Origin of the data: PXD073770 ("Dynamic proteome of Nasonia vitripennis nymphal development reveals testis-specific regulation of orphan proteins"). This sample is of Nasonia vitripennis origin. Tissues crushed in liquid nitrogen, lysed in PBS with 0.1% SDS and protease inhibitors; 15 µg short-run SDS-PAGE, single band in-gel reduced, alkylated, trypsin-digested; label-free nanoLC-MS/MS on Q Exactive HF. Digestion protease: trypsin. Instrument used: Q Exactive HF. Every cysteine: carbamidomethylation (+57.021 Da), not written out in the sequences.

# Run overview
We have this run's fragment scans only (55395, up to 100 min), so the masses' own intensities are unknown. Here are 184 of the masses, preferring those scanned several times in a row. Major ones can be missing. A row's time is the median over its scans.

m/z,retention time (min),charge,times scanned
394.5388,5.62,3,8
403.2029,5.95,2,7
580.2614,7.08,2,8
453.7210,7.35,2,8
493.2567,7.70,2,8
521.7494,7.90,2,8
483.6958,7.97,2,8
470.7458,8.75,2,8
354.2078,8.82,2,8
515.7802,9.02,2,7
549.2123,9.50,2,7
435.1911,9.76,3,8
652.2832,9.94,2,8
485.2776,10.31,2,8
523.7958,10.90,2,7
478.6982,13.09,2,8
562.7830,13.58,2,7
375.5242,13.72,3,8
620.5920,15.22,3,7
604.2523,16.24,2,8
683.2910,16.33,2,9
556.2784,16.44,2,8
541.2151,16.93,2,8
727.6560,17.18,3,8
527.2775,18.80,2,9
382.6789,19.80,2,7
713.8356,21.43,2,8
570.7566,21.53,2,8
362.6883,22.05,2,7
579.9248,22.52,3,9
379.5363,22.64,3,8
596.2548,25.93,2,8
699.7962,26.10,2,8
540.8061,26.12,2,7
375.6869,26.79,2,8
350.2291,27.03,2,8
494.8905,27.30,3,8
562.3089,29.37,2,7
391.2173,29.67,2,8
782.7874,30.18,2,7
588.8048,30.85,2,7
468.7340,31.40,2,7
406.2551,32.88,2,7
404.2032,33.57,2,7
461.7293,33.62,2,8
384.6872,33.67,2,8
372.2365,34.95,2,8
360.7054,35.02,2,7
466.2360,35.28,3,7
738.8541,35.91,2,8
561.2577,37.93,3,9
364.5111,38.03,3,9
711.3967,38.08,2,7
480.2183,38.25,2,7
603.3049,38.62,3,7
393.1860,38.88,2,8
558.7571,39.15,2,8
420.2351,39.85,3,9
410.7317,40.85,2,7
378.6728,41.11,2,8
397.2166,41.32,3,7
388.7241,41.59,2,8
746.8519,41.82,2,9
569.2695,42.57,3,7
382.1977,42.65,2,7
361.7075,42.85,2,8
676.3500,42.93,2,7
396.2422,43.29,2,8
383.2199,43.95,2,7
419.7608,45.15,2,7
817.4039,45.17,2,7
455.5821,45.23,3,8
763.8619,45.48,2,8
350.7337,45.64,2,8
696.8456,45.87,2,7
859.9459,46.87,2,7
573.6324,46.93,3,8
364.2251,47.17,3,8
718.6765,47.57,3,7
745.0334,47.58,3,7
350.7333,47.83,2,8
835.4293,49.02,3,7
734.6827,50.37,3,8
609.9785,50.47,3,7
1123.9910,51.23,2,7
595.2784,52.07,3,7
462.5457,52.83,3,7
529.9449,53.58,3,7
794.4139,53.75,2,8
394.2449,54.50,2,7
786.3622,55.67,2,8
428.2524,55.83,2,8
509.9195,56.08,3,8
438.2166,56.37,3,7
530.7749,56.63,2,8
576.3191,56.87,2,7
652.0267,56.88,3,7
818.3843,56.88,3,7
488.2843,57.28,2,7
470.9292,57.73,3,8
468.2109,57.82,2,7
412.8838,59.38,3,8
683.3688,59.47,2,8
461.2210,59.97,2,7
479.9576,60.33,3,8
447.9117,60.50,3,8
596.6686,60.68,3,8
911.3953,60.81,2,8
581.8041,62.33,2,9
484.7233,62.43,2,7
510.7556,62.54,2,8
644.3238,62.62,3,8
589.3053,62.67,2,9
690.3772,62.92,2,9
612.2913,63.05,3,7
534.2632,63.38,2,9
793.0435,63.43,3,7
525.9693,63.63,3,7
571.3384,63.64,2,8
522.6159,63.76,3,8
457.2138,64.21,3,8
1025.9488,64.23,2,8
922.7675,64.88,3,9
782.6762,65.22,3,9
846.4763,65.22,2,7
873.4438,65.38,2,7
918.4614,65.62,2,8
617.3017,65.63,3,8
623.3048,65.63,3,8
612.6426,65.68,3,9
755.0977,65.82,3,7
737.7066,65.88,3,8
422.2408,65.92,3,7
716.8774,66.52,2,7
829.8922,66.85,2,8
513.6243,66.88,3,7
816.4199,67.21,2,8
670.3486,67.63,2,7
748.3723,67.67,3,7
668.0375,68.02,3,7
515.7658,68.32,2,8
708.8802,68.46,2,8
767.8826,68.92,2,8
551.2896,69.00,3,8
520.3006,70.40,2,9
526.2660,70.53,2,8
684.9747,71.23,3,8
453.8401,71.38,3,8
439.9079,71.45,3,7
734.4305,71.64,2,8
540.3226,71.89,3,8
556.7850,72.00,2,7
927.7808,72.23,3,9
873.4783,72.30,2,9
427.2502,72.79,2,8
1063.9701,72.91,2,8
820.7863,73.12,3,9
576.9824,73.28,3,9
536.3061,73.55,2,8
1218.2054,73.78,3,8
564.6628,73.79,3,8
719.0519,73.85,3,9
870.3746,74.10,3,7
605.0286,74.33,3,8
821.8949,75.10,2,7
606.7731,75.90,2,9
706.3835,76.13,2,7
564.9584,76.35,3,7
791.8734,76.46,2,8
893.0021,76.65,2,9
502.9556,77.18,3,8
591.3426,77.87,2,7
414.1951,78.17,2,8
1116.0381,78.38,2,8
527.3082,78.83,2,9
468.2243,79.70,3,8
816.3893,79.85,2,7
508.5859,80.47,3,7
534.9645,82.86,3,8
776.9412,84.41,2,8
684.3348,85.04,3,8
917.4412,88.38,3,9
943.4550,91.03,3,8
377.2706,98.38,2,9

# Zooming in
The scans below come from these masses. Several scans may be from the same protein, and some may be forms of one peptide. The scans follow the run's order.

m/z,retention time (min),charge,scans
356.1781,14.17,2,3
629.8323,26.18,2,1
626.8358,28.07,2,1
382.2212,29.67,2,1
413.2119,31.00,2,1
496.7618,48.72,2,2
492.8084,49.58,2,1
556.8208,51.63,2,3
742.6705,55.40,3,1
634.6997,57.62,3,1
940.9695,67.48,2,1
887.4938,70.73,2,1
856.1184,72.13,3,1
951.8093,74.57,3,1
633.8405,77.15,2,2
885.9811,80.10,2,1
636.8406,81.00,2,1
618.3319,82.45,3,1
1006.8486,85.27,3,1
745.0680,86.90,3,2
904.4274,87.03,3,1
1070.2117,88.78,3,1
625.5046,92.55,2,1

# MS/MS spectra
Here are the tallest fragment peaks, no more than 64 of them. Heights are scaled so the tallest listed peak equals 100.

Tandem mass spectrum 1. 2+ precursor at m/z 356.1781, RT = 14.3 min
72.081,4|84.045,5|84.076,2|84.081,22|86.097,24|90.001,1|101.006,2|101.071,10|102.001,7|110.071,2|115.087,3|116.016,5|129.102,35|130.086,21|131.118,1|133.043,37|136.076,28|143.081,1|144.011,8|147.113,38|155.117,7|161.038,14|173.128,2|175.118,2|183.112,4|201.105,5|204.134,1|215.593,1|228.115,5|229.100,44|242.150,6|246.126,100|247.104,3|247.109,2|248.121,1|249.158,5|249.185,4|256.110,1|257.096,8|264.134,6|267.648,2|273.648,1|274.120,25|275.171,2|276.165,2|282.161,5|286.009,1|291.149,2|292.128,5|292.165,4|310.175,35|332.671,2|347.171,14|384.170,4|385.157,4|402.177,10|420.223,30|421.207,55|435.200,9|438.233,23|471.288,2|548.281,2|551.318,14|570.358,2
Annotation: none made
Peptide: no peptide assigned

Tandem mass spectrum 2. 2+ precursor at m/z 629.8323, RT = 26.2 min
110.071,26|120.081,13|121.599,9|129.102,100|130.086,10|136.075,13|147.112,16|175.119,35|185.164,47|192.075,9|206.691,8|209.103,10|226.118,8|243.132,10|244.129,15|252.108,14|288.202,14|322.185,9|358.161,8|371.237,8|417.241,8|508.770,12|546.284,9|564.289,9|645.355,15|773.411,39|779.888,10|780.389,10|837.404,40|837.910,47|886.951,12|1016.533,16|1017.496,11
Annotation:
* 175.119 = y1
* 288.202 = y2
* 417.241 = y3
* 546.284 = y4
* 645.355 = y5
* 773.411 = y6
* 1016.533 = y8
* 508.770 = y8^2
* 243.132 = b2
* 358.161 = b3
* 564.289 = y9-H2O^2
Peptide: IEDKQVEELR
How sure: 90%
Protein: Methionine--tRNA ligase, cytoplasmic (100118578, A0A7M7LKN2)

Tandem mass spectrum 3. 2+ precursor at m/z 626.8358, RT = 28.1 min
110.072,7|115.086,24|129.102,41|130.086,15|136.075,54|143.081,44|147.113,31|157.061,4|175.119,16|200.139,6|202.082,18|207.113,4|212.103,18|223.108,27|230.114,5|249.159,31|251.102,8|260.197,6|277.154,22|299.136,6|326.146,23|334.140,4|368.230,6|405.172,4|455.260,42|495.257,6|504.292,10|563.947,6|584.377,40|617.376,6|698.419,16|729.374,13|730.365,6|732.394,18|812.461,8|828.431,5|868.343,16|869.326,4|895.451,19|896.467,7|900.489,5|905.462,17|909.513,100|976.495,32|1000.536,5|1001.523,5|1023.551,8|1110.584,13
Annotation:
* 147.113 = y1
* 260.197 = y2
* 584.377 = y5
* 698.419 = y6
* 812.461 = y7
* 909.513 = y8
* 455.260 = y8^2
* 1023.551 = y9
* 1110.584 = y10
* 143.081 = b2
* 230.114 = b3
* 129.102 = y1-H2O
* 130.086 = y1-NH3
* 212.103 = b3-H2O
* 326.146 = b4-H2O
* 115.086 = a2
* 202.082 = int SN
* 299.136 = int SNP
Peptide: AASNPNNPNLLK
How sure: 99%
Protein: Methionine--tRNA ligase, cytoplasmic (100118578, A0A7M7LKN2)

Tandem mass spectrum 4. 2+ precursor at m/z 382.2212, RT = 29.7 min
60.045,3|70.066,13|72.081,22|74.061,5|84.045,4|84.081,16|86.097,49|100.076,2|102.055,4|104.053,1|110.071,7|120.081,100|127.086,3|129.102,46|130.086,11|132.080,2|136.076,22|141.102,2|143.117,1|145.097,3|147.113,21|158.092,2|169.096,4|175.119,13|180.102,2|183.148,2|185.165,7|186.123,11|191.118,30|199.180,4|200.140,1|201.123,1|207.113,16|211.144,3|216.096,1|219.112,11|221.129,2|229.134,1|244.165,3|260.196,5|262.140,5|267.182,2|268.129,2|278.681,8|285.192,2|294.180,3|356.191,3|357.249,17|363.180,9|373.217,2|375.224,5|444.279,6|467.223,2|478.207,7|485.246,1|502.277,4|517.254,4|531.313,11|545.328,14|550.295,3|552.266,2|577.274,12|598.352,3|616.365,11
Annotation:
* 147.113 = y1
* 260.196 = y2
* 357.249 = y3
* 444.279 = y4
* 545.328 = y5
* 616.365 = y6
* 219.112 = b2
* 129.102 = y1-H2O
* 130.086 = y1-NH3
* 598.352 = y6-H2O
* 191.118 = a2
* 373.217 = p-H2O^2
* 183.148 = int PL-CO
* 211.144 = int PL
* 60.045 = Imm-S
* 70.066 = Imm-P
* 74.061 = Imm-T
* 84.081 = Imm-K-NH3
* 86.097 = Imm-L/I
* 120.081 = Imm-F
Peptide: FATSPLK
How sure: 99%
Protein: Protein transport protein Sec31A (A0A7M7PZU5)

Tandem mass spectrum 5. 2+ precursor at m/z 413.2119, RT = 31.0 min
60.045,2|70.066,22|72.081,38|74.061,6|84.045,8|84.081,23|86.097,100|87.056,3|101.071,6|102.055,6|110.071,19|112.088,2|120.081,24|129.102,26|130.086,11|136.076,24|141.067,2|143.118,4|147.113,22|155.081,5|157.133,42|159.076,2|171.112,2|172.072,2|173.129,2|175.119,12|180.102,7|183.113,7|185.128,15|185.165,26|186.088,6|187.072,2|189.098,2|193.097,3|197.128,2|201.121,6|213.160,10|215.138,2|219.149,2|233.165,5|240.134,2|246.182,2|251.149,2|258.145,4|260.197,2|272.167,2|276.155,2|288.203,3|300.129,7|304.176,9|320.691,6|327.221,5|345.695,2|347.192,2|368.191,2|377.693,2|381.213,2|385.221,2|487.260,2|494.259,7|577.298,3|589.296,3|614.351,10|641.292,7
Annotation:
* 147.113 = y1
* 276.155 = y2
* 347.192 = y3
* 494.259 = y4
* 641.292 = y5
* 377.693 = y6^2
* 185.128 = b2
* 129.102 = y1-H2O
* 130.086 = y1-NH3
* 258.145 = y2-H2O
* 577.298 = y5-CH4SO
* 345.695 = y6-CH4SO^2
* 157.133 = a2
* 381.213 = p-CH4SO^2
* 84.045 = Imm-E-H2O
* 84.081 = Imm-K-NH3
* 86.097 = Imm-L/I
* 102.055 = Imm-E
* 120.081 = Imm-F
Peptide: ALM[Oxidation]FAEK
How sure: 99%
Protein: Methionine--tRNA ligase, cytoplasmic (100118578, A0A7M7LKN2)

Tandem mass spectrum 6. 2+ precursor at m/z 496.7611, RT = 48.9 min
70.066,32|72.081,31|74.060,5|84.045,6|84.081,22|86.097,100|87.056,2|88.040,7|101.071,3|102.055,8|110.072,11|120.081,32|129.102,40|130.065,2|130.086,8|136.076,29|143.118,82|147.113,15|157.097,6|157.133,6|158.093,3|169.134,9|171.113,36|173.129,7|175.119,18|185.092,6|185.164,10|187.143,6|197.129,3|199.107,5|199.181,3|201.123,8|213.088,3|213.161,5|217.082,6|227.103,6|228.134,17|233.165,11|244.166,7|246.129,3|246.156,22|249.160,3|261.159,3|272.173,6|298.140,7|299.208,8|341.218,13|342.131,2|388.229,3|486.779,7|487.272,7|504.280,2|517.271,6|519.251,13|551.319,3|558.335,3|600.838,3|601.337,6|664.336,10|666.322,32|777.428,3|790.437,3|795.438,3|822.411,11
Annotation:
* 175.119 = y1
* 246.156 = y2
* 519.251 = y5
* 666.322 = y6
* 822.411 = y8
* 171.113 = b2
* 228.134 = b3
* 158.093 = y1-NH3
* 143.118 = a2
* 129.102 = int GV-CO
* 157.097 = int GV
* 217.082 = int TD
* 72.081 = Imm-V
* 74.060 = Imm-T
* 86.097 = Imm-L/I
* 88.040 = Imm-D
* 120.081 = Imm-F
Peptide: GIGVFGTDAR
How sure: 99%
Protein: Methionine--tRNA ligase, cytoplasmic (100118578, A0A7M7LKN2)

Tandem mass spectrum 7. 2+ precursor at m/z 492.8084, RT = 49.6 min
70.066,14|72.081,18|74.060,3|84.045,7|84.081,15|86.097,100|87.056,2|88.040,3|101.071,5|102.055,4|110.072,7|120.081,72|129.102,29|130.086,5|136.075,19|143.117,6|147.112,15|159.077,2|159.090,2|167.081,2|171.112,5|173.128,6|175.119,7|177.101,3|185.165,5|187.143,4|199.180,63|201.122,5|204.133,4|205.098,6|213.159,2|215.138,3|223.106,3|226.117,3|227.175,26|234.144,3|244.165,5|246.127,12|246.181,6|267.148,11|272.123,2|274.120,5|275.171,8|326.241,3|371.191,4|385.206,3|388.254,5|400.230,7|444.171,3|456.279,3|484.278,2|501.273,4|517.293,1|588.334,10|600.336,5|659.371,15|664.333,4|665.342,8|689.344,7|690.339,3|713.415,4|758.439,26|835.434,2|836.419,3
Annotation:
* 147.112 = y1
* 204.133 = y2
* 275.171 = y3
* 388.254 = y4
* 517.293 = y5
* 588.334 = y6
* 659.371 = y7
* 758.439 = y8
* 227.175 = b2
* 326.241 = b3
* 129.102 = y1-H2O
* 130.086 = y1-NH3
* 199.180 = a2
* 143.117 = int VA-CO
* 171.112 = int VA
* 185.165 = int IV-CO
* 213.159 = int IV
* 272.123 = int AAE
* 371.191 = int VAAE
* 385.206 = int AAEI
* 72.081 = Imm-V
* 84.045 = Imm-E-H2O
* 84.081 = Imm-K-NH3
* 86.097 = Imm-L/I
* 102.055 = Imm-E
Peptide: LIVAAEIAGK
How sure: 99%
Protein: Methionine--tRNA ligase, cytoplasmic (100118578, A0A7M7LKN2)

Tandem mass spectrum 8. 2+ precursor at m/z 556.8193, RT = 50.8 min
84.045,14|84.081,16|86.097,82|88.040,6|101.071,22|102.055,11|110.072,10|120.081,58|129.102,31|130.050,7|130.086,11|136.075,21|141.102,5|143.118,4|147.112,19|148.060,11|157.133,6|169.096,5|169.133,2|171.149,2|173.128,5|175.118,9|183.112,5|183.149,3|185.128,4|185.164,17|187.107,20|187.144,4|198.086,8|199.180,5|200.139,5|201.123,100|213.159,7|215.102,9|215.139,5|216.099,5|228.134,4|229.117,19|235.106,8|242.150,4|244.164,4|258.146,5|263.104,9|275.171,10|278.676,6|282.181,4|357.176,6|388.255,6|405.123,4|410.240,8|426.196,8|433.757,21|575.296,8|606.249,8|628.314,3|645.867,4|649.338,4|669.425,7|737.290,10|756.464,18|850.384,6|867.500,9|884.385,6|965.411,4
Annotation:
* 147.112 = y1
* 275.171 = y2
* 388.255 = y3
* 278.676 = y5^2
* 669.425 = y6
* 756.464 = y7
* 229.117 = b2
* 357.176 = b3
* 129.102 = y1-H2O
* 130.086 = y1-NH3
* 258.146 = y2-NH3
* 867.500 = y8-NH3
* 433.757 = y8-H2O^2
* 426.196 = b4-H2O
* 88.040 = a1
* 201.123 = a2
* 141.102 = int PA-CO
* 157.133 = int AI-CO
* 169.096 = int PA
* 185.128 = int AI
* 198.086 = int QS-H2O
* 216.099 = int QS
* 242.150 = int IQ
* 282.181 = int LPA
* 410.240 = int PAIQ
* 84.045 = Imm-Q-NH3
* 84.081 = Imm-K-NH3
* 86.097 = Imm-L/I
* 101.071 = Imm-Q
Peptide: DIQSLPAIQK
How sure: 99%
Protein: Methionine--tRNA ligase, cytoplasmic (100118578, A0A7M7LKN2)

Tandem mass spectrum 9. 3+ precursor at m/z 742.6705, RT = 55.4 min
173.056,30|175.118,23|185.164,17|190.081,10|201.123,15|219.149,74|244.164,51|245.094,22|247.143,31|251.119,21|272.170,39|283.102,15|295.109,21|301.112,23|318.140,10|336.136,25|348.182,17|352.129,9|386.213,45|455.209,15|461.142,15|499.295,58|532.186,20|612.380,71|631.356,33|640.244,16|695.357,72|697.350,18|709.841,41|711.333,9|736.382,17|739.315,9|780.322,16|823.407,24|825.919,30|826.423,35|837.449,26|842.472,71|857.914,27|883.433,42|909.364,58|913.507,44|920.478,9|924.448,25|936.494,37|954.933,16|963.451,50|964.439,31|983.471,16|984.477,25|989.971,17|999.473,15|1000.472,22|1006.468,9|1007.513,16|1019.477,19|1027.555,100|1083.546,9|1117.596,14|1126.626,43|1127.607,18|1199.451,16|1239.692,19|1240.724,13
Annotation:
* 175.118 = y1
* 272.170 = y2
* 386.213 = y3
* 499.295 = y4
* 612.380 = y5
* 842.472 = y7
* 913.507 = y8
* 1027.555 = y9
* 1126.626 = y10
* 1239.692 = y11
* 825.919 = y15^2
* 883.433 = y16^2
* 963.451 = y17^2
* 173.056 = b2
* 301.112 = b3
* 461.142 = b4
* 1199.451 = b11
* 954.933 = y17-NH3^2
* 283.102 = b3-H2O
* 826.423 = y15^2+i
Peptide: GDQCDGCGHLVNATELINPR
How sure: 99%
Protein: Methionine--tRNA ligase, cytoplasmic (100118578, A0A7M7LKN2)

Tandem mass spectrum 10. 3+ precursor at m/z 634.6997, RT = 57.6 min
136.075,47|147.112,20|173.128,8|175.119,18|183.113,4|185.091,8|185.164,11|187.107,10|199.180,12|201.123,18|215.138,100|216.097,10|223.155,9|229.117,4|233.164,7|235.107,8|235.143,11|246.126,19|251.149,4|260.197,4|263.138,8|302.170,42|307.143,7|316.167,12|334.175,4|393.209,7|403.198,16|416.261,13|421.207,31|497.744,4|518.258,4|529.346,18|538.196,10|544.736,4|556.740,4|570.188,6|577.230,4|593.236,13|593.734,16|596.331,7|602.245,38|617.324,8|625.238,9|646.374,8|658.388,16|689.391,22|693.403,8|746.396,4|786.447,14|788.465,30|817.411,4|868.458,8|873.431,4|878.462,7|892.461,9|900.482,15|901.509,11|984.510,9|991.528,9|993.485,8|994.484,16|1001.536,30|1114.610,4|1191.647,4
Annotation:
* 175.119 = y1
* 416.261 = y3
* 529.346 = y4
* 658.388 = y5
* 786.447 = y6
* 900.482 = y7
* 1001.536 = y8
* 1114.610 = y9
* 689.391 = b6
* 788.465 = b7
* 984.510 = y8-NH3
* 316.167 = int FVS-H2O
* 334.175 = int FVS
Peptide: KVFVSQVITNQELIQR
How sure: 99%
Protein: Protein transport protein Sec31A (A0A7M7PZU5)

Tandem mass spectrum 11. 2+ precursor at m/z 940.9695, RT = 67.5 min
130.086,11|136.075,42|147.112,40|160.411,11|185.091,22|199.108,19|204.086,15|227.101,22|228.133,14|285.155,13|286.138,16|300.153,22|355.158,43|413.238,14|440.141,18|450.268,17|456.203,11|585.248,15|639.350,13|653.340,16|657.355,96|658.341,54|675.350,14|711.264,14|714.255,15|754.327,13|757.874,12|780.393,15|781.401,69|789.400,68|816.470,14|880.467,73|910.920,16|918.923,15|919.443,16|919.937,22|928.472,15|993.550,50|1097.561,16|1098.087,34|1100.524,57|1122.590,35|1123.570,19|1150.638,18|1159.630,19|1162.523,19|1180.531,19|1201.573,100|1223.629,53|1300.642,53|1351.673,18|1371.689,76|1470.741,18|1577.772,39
Annotation:
* 653.340 = y5
* 781.401 = y6
* 880.467 = y7
* 993.550 = y8
* 1122.590 = y9
* 1223.629 = y10
* 789.400 = y13^2
* 816.470 = y7-CH4SO
* 780.393 = y13-H2O^2
* 185.091 = b2-H2O
* 286.138 = b3-H2O
* 300.153 = int TTP
* 355.158 = int PEQ
* 456.203 = int TPEQ
* 585.248 = int PEQTE
Peptide: TTTPEQTEIVQAM[Oxidation]FLR
How sure: 90%
Protein: Methionine--tRNA ligase, cytoplasmic (100118578, A0A7M7LKN2)

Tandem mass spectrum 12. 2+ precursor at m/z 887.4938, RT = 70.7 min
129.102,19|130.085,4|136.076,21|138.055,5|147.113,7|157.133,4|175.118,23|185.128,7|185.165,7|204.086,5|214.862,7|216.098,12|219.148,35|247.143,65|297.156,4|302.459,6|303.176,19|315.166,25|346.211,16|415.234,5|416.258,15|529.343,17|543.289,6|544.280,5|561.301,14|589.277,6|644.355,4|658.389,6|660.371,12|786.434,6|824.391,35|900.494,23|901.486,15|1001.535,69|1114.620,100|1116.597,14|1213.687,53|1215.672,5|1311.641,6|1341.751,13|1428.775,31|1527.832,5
Relative to scan 10, the neutral mass is about 128.10 Da lighter. The peaks in common include scan 10's y1, y3, y4, y5, y6, y7, y8 and y9. Moved by the same mass: scan 10's b6 to 561.301 (b5 here), b7 to 660.371 (b6 here).
Annotation:
* 175.118 = y1
* 303.176 = y2
* 416.258 = y3
* 529.343 = y4
* 658.389 = y5
* 786.434 = y6
* 900.494 = y7
* 1001.535 = y8
* 1114.620 = y9
* 1213.687 = y10
* 1341.751 = y11
* 1428.775 = y12
* 1527.832 = y13
* 247.143 = b2
* 346.211 = b3
* 561.301 = b5
* 660.371 = b6
* 1116.597 = b10
* 415.234 = b4-H2O
* 543.289 = b5-H2O
* 544.280 = b5-NH3
* 219.148 = a2
* 216.098 = int SQ
* 297.156 = int VSQ-H2O
* 315.166 = int VSQ
Peptide: VFVSQVITNQELIQR
How sure: 99%
Protein: Protein transport protein Sec31A (A0A7M7PZU5)

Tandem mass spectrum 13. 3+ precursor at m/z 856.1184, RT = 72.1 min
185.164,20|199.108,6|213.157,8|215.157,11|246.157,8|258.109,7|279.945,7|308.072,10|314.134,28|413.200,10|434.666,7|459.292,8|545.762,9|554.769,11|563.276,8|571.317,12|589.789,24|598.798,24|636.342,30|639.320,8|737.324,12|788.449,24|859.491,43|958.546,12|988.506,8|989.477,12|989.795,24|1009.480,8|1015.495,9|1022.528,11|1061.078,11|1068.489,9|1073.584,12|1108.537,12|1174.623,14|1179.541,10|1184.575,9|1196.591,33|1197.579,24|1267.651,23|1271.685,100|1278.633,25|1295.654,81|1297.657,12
Annotation:
* 459.292 = y5
* 788.449 = y8
* 859.491 = y9
* 958.546 = y10
* 1073.584 = y11
* 1174.623 = y12
* 1271.685 = y13
* 636.342 = y13^2
* 1061.078 = y21^2
* 258.109 = b2
* 563.276 = b10^2
* 1196.591 = b11
* 598.798 = b11^2
* 1295.654 = b12
* 571.317 = y6-NH3
* 1108.537 = b10-NH3
* 554.769 = b10-NH3^2
* 1179.541 = b11-NH3
* 589.789 = b11-H2O^2
* 1278.633 = b12-NH3
* 639.320 = b12-H2O^2
* 199.108 = int TP
* 314.134 = int PTD
* 413.200 = int VPTD
Peptide: QESTPPRETVAVPTDVASLEAAVAK
How sure: 90%
Protein: Methionine--tRNA ligase, cytoplasmic (100118578, A0A7M7LKN2)

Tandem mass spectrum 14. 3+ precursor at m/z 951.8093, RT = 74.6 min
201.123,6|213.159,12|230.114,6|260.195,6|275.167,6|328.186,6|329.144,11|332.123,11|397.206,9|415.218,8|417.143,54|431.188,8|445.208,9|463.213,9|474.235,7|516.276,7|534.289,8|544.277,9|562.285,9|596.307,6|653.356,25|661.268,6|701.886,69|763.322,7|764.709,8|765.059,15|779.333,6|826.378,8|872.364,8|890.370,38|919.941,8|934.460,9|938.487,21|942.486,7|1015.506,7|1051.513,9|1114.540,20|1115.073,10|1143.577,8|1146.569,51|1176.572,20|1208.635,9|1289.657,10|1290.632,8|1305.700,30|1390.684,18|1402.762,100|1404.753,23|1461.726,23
Annotation:
* 260.195 = y2
* 1305.700 = y13
* 653.356 = y13^2
* 1402.762 = y14
* 701.886 = y14^2
* 938.487 = y18^2
* 1146.569 = y22^2
* 213.159 = b2
* 328.186 = b3
* 415.218 = b4
* 562.285 = b5
* 397.206 = b4-H2O
* 544.277 = b5-H2O
* 534.289 = a5
* 230.114 = int TQ
* 417.143 = int PGM[Oxidation]D
* 474.235 = int PFTQ
Peptide: IVDSFPGM[Oxidation]DPFTQPPPSAHTEAAAILK
How sure: 90%
Protein: Protein transport protein Sec31A (A0A7M7PZU5)

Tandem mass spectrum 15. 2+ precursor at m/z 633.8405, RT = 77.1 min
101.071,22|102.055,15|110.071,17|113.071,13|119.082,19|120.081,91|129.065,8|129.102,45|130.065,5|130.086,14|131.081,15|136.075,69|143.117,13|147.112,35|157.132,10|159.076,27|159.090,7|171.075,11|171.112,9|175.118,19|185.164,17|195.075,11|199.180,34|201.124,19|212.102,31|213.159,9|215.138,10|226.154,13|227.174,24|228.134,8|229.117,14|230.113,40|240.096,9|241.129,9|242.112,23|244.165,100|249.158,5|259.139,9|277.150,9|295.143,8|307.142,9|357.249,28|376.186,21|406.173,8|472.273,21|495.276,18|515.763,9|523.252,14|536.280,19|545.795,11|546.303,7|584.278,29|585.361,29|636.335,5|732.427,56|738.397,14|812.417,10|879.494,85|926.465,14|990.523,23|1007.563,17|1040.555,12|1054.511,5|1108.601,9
Annotation:
* 147.112 = y1
* 244.165 = y2
* 357.249 = y3
* 472.273 = y4
* 585.361 = y5
* 732.427 = y6
* 879.494 = y7
* 1007.563 = y8
* 1108.601 = y9
* 159.076 = b2
* 129.102 = y1-H2O
* 130.086 = y1-NH3
* 226.154 = y2-H2O
* 990.523 = y8-NH3
* 495.276 = y8-H2O^2
* 545.795 = y9-H2O^2
* 242.112 = b3-H2O
* 131.081 = a2
* 201.124 = int LD-CO
* 212.102 = int TQ-H2O
* 229.117 = int LD
* 230.113 = int TQ
* 295.143 = int FF
* 376.186 = int FLD
* 523.252 = int FFLD
* 101.071 = Imm-Q
* 120.081 = Imm-F
Peptide: ASTQFFLDLPK
How sure: 99%
Protein: Methionine--tRNA ligase, cytoplasmic (100118578, A0A7M7LKN2)

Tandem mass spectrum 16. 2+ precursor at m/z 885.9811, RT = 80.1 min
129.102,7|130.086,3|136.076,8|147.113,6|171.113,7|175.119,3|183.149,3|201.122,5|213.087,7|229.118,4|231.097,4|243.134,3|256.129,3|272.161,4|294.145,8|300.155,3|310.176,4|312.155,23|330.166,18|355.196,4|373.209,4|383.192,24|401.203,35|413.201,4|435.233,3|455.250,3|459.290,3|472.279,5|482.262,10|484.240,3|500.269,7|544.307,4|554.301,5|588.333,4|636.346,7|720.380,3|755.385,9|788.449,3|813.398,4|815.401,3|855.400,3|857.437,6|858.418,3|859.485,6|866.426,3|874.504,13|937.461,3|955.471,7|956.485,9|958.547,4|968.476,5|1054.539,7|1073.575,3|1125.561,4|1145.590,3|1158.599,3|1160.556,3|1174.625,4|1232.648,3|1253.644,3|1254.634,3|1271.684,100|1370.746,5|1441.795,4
Compared with scan 13, the neutral mass is about 795.39 Da lighter. Recurring here: that scan's y5, y8, y9, y10, y11, y12, y13 and y13^2. Moved by the same mass: scan 13's b11 to 401.203 (b4 here), b12 to 500.269 (b5 here).
Annotation:
* 147.113 = y1
* 459.290 = y5
* 588.333 = y6
* 788.449 = y8
* 859.485 = y9
* 958.547 = y10
* 1073.575 = y11
* 1174.625 = y12
* 1271.684 = y13
* 636.346 = y13^2
* 1370.746 = y14
* 1441.795 = y15
* 231.097 = b2
* 330.166 = b3
* 401.203 = b4
* 500.269 = b5
* 813.398 = b8
* 129.102 = y1-H2O
* 130.086 = y1-NH3
* 201.122 = y2-NH3
* 213.087 = b2-H2O
* 312.155 = b3-H2O
* 383.192 = b4-H2O
* 482.262 = b5-H2O
* 373.209 = a4
* 171.113 = int VA
* 243.134 = int LE
* 272.161 = int TVA
* 413.201 = int VPTD
* 484.240 = int PTDVA
Peptide: ETVAVPTDVASLEAAVAK
How sure: 99%
Protein: Methionine--tRNA ligase, cytoplasmic (100118578, A0A7M7LKN2)

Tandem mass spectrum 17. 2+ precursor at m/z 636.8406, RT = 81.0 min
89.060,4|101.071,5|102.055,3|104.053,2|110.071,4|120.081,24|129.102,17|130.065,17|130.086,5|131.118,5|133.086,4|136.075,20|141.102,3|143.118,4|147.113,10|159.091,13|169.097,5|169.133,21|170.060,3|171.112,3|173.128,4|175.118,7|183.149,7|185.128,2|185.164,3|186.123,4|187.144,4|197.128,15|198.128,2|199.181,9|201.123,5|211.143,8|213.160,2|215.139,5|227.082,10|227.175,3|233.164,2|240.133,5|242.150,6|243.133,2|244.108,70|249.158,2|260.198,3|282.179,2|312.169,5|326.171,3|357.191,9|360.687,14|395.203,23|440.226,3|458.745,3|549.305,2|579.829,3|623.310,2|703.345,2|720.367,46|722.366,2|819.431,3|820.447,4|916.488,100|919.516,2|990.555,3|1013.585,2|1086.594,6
Annotation:
* 175.118 = y1
* 395.203 = y3
* 623.310 = y5
* 720.367 = y6
* 360.687 = y6^2
* 819.431 = y7
* 916.488 = y8
* 458.745 = y8^2
* 1086.594 = y10
* 244.108 = b2
* 357.191 = b3
* 703.345 = y6-NH3
* 143.118 = int GI-CO
* 169.133 = int PV-CO
* 171.112 = int GI
* 183.149 = int IP-CO
* 197.128 = int PV
* 211.143 = int IP
* 326.171 = int PLD
* 136.075 = Imm-Y
* 159.091 = Imm-W
Peptide: WGIPVPLDGYR
How sure: 99%
Protein: Methionine--tRNA ligase, cytoplasmic (100118578, A0A7M7LKN2)

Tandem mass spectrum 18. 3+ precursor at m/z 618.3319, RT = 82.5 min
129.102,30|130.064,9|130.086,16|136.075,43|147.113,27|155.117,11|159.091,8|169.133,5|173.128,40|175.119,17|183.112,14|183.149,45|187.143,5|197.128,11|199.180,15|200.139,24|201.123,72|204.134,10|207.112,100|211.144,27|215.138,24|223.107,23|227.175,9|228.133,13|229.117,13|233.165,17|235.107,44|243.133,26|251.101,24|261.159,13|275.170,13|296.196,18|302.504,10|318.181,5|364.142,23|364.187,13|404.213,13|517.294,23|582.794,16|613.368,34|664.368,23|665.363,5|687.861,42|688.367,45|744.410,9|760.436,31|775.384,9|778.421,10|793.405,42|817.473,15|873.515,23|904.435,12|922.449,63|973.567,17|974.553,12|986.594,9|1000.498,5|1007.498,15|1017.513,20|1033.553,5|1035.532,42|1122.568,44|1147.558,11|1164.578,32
Annotation: none made
Peptide: no confident match

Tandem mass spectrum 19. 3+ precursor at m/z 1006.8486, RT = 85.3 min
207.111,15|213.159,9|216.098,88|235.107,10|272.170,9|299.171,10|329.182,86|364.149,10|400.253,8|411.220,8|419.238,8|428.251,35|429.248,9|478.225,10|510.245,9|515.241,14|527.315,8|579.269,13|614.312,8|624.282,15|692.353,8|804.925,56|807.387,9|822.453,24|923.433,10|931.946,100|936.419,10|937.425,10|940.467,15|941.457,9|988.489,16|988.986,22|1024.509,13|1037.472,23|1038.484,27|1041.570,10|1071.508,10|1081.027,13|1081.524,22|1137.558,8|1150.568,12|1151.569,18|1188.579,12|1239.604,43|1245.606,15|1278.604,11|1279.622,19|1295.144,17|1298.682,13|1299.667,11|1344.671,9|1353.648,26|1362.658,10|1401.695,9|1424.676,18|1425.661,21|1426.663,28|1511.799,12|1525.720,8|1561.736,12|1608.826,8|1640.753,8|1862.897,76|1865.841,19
Annotation: none made
Peptide: none found

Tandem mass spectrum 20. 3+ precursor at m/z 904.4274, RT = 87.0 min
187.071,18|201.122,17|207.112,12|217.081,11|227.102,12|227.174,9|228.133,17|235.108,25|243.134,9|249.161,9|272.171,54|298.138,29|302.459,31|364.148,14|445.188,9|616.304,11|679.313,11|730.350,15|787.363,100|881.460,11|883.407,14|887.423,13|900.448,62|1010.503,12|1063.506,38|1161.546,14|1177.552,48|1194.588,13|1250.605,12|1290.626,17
Annotation:
* 272.171 = y2
* 616.304 = y5
* 730.350 = y6
* 787.363 = y7
* 900.448 = y8
* 1063.506 = y9
* 1177.552 = y10
* 1290.626 = y11
* 235.108 = b2
* 364.148 = b3
* 679.313 = b6
* 207.112 = a2
* 187.071 = int EG
* 227.102 = int EP
* 228.133 = int LN
Peptide: YAEMLAAEGDLDAALNYLGNSQEPR
How sure: 90%
Protein: Protein transport protein Sec31A (A0A7M7PZU5)

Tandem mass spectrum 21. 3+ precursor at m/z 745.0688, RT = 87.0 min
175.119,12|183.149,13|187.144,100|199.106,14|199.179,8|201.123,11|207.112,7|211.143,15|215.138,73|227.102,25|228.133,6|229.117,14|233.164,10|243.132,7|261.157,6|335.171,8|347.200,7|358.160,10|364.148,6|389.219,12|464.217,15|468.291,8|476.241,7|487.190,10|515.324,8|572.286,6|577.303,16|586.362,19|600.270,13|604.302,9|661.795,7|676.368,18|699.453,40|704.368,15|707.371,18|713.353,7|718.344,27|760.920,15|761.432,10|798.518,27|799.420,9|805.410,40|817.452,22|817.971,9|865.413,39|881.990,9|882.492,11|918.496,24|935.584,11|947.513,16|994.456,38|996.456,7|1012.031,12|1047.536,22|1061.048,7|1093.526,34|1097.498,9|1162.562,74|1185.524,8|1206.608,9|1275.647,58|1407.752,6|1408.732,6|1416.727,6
Annotation:
* 175.119 = y1
* 515.324 = y4
* 586.362 = y5
* 699.453 = y6
* 798.518 = y7
* 935.584 = y8
* 468.291 = y8^2
* 1407.752 = y12
* 760.920 = y13^2
* 817.452 = y14^2
* 881.990 = y15^2
* 947.513 = y16^2
* 1012.031 = y17^2
* 707.371 = y18^3
* 211.143 = b2
* 600.270 = b5
* 713.353 = b6
* 1185.524 = b10
* 718.344 = b12^2
* 183.149 = a2
* 358.160 = int LED
* 882.492 = y15^2+i
Peptide: IPEMELLEDDLHVLALVQR
How sure: 99%
Protein: Methionine--tRNA ligase, cytoplasmic (100118578, A0A7M7LKN2)
Likely interfering peptide: FIQVESLPLIVEFNQETAR (3+, m/z 745.07): b2 261.157, b3 389.219, y5 604.302, y7 865.413, y8 994.456, y9 1093.526, y10 1206.608

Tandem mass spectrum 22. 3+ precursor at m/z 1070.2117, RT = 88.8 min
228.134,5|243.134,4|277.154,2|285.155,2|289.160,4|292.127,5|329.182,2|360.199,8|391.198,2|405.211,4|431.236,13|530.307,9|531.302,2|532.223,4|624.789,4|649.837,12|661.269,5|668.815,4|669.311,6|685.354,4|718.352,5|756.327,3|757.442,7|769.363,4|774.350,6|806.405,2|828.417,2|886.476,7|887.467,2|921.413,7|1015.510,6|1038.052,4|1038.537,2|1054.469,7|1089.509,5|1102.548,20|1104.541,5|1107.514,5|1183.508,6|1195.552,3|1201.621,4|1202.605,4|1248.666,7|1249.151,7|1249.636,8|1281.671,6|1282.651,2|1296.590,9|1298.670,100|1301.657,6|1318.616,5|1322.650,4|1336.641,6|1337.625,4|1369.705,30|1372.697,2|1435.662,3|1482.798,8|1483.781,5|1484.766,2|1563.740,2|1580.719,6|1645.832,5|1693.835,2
Annotation:
* 289.160 = y2
* 360.199 = y3
* 431.236 = y4
* 530.307 = y5
* 757.442 = y7
* 886.476 = y8
* 1015.510 = y9
* 1102.548 = y10
* 1201.621 = y11
* 1298.670 = y12
* 649.837 = y12^2
* 1369.705 = y13
* 685.354 = y13^2
* 1482.798 = y14
* 1645.832 = y15
* 887.467 = y16^2
* 243.134 = b2
* 532.223 = b5
* 661.269 = b6
* 774.350 = b7
* 921.413 = b8
* 1107.514 = b10
* 1336.641 = b13
* 1563.740 = b15
* 756.327 = b7-H2O
* 1089.509 = b10-H2O
* 1318.616 = b13-H2O
* 228.134 = int VQ
* 277.154 = int YL
* 292.127 = int QY
* 329.182 = int VSAA
* 391.198 = int VQY
* 405.211 = int QYL
Peptide: LESSDELFSVSAAVQYLAPVSEENIVAANR
How sure: 90%
Protein: Methionine--tRNA ligase, cytoplasmic (100118578, A0A7M7LKN2)

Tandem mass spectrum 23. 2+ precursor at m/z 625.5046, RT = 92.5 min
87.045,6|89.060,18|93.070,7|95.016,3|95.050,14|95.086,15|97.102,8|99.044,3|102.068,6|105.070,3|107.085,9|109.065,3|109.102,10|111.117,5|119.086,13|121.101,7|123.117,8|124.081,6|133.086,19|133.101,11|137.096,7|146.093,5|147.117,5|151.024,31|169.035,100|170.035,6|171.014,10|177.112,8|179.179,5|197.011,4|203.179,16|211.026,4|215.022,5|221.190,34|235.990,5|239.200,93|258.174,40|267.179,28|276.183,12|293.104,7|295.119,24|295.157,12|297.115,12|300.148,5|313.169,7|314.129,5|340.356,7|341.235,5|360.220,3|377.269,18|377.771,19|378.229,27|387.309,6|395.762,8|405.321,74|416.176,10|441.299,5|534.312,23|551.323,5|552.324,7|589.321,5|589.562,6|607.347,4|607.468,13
Annotation: none made
Peptide: unknown

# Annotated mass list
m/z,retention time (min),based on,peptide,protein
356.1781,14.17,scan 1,not assigned,-
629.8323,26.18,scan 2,IEDKQVEELR,"Methionine--tRNA ligase, cytoplasmic (A0A7M7LKN2)"
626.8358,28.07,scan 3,AASNPNNPNLLK,"Methionine--tRNA ligase, cytoplasmic (A0A7M7LKN2)"
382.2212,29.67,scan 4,FATSPLK,Protein transport protein Sec31A (A0A7M7PZU5)
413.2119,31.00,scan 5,ALM[Oxidation]FAEK,"Methionine--tRNA ligase, cytoplasmic (A0A7M7LKN2)"
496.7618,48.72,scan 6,GIGVFGTDAR,"Methionine--tRNA ligase, cytoplasmic (A0A7M7LKN2)"
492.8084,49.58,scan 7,LIVAAEIAGK,"Methionine--tRNA ligase, cytoplasmic (A0A7M7LKN2)"
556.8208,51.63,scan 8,DIQSLPAIQK,"Methionine--tRNA ligase, cytoplasmic (A0A7M7LKN2)"
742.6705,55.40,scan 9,GDQCDGCGHLVNATELINPR,"Methionine--tRNA ligase, cytoplasmic (A0A7M7LKN2)"
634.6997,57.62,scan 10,KVFVSQVITNQELIQR,Protein transport protein Sec31A (A0A7M7PZU5)
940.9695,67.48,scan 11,TTTPEQTEIVQAM[Oxidation]FLR,"Methionine--tRNA ligase, cytoplasmic (A0A7M7LKN2)"
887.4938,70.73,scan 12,VFVSQVITNQELIQR,Protein transport protein Sec31A (A0A7M7PZU5)
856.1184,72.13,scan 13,QESTPPRETVAVPTDVASLEAAVAK,"Methionine--tRNA ligase, cytoplasmic (A0A7M7LKN2)"
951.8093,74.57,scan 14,IVDSFPGM[Oxidation]DPFTQPPPSAHTEAAAILK,Protein transport protein Sec31A (A0A7M7PZU5)
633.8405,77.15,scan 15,ASTQFFLDLPK,"Methionine--tRNA ligase, cytoplasmic (A0A7M7LKN2)"
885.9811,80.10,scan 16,ETVAVPTDVASLEAAVAK,"Methionine--tRNA ligase, cytoplasmic (A0A7M7LKN2)"
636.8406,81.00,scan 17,WGIPVPLDGYR,"Methionine--tRNA ligase, cytoplasmic (A0A7M7LKN2)"
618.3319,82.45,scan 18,not assigned,-
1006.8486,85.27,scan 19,not assigned,-
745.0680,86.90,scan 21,IPEMELLEDDLHVLALVQR,"Methionine--tRNA ligase, cytoplasmic (A0A7M7LKN2)"
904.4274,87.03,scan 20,YAEMLAAEGDLDAALNYLGNSQEPR,Protein transport protein Sec31A (A0A7M7PZU5)
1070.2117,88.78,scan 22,LESSDELFSVSAAVQYLAPVSEENIVAANR,"Methionine--tRNA ligase, cytoplasmic (A0A7M7LKN2)"
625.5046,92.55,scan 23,not assigned,-

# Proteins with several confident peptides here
- Scans 2, 3, 5, 6, 7, 8, 9, 11, 13, 15, 16, 17, 21 and 22: 14 peptides of Methionine--tRNA ligase, cytoplasmic (100118578, A0A7M7LKN2). These scans cover residues 3-24, 47-76, 167-176, 356-371, 414-433, 445-455, 498-508, 597-606, 655-661, 667-685, 803-812 and 819-843 of its 968 residues.
- Scans 4, 10, 12, 14 and 20: 5 peptides of Protein transport protein Sec31A (A0A7M7PZU5). These scans cover residues 249-255, 353-379, 418-433 and 739-763 of its 1316 residues.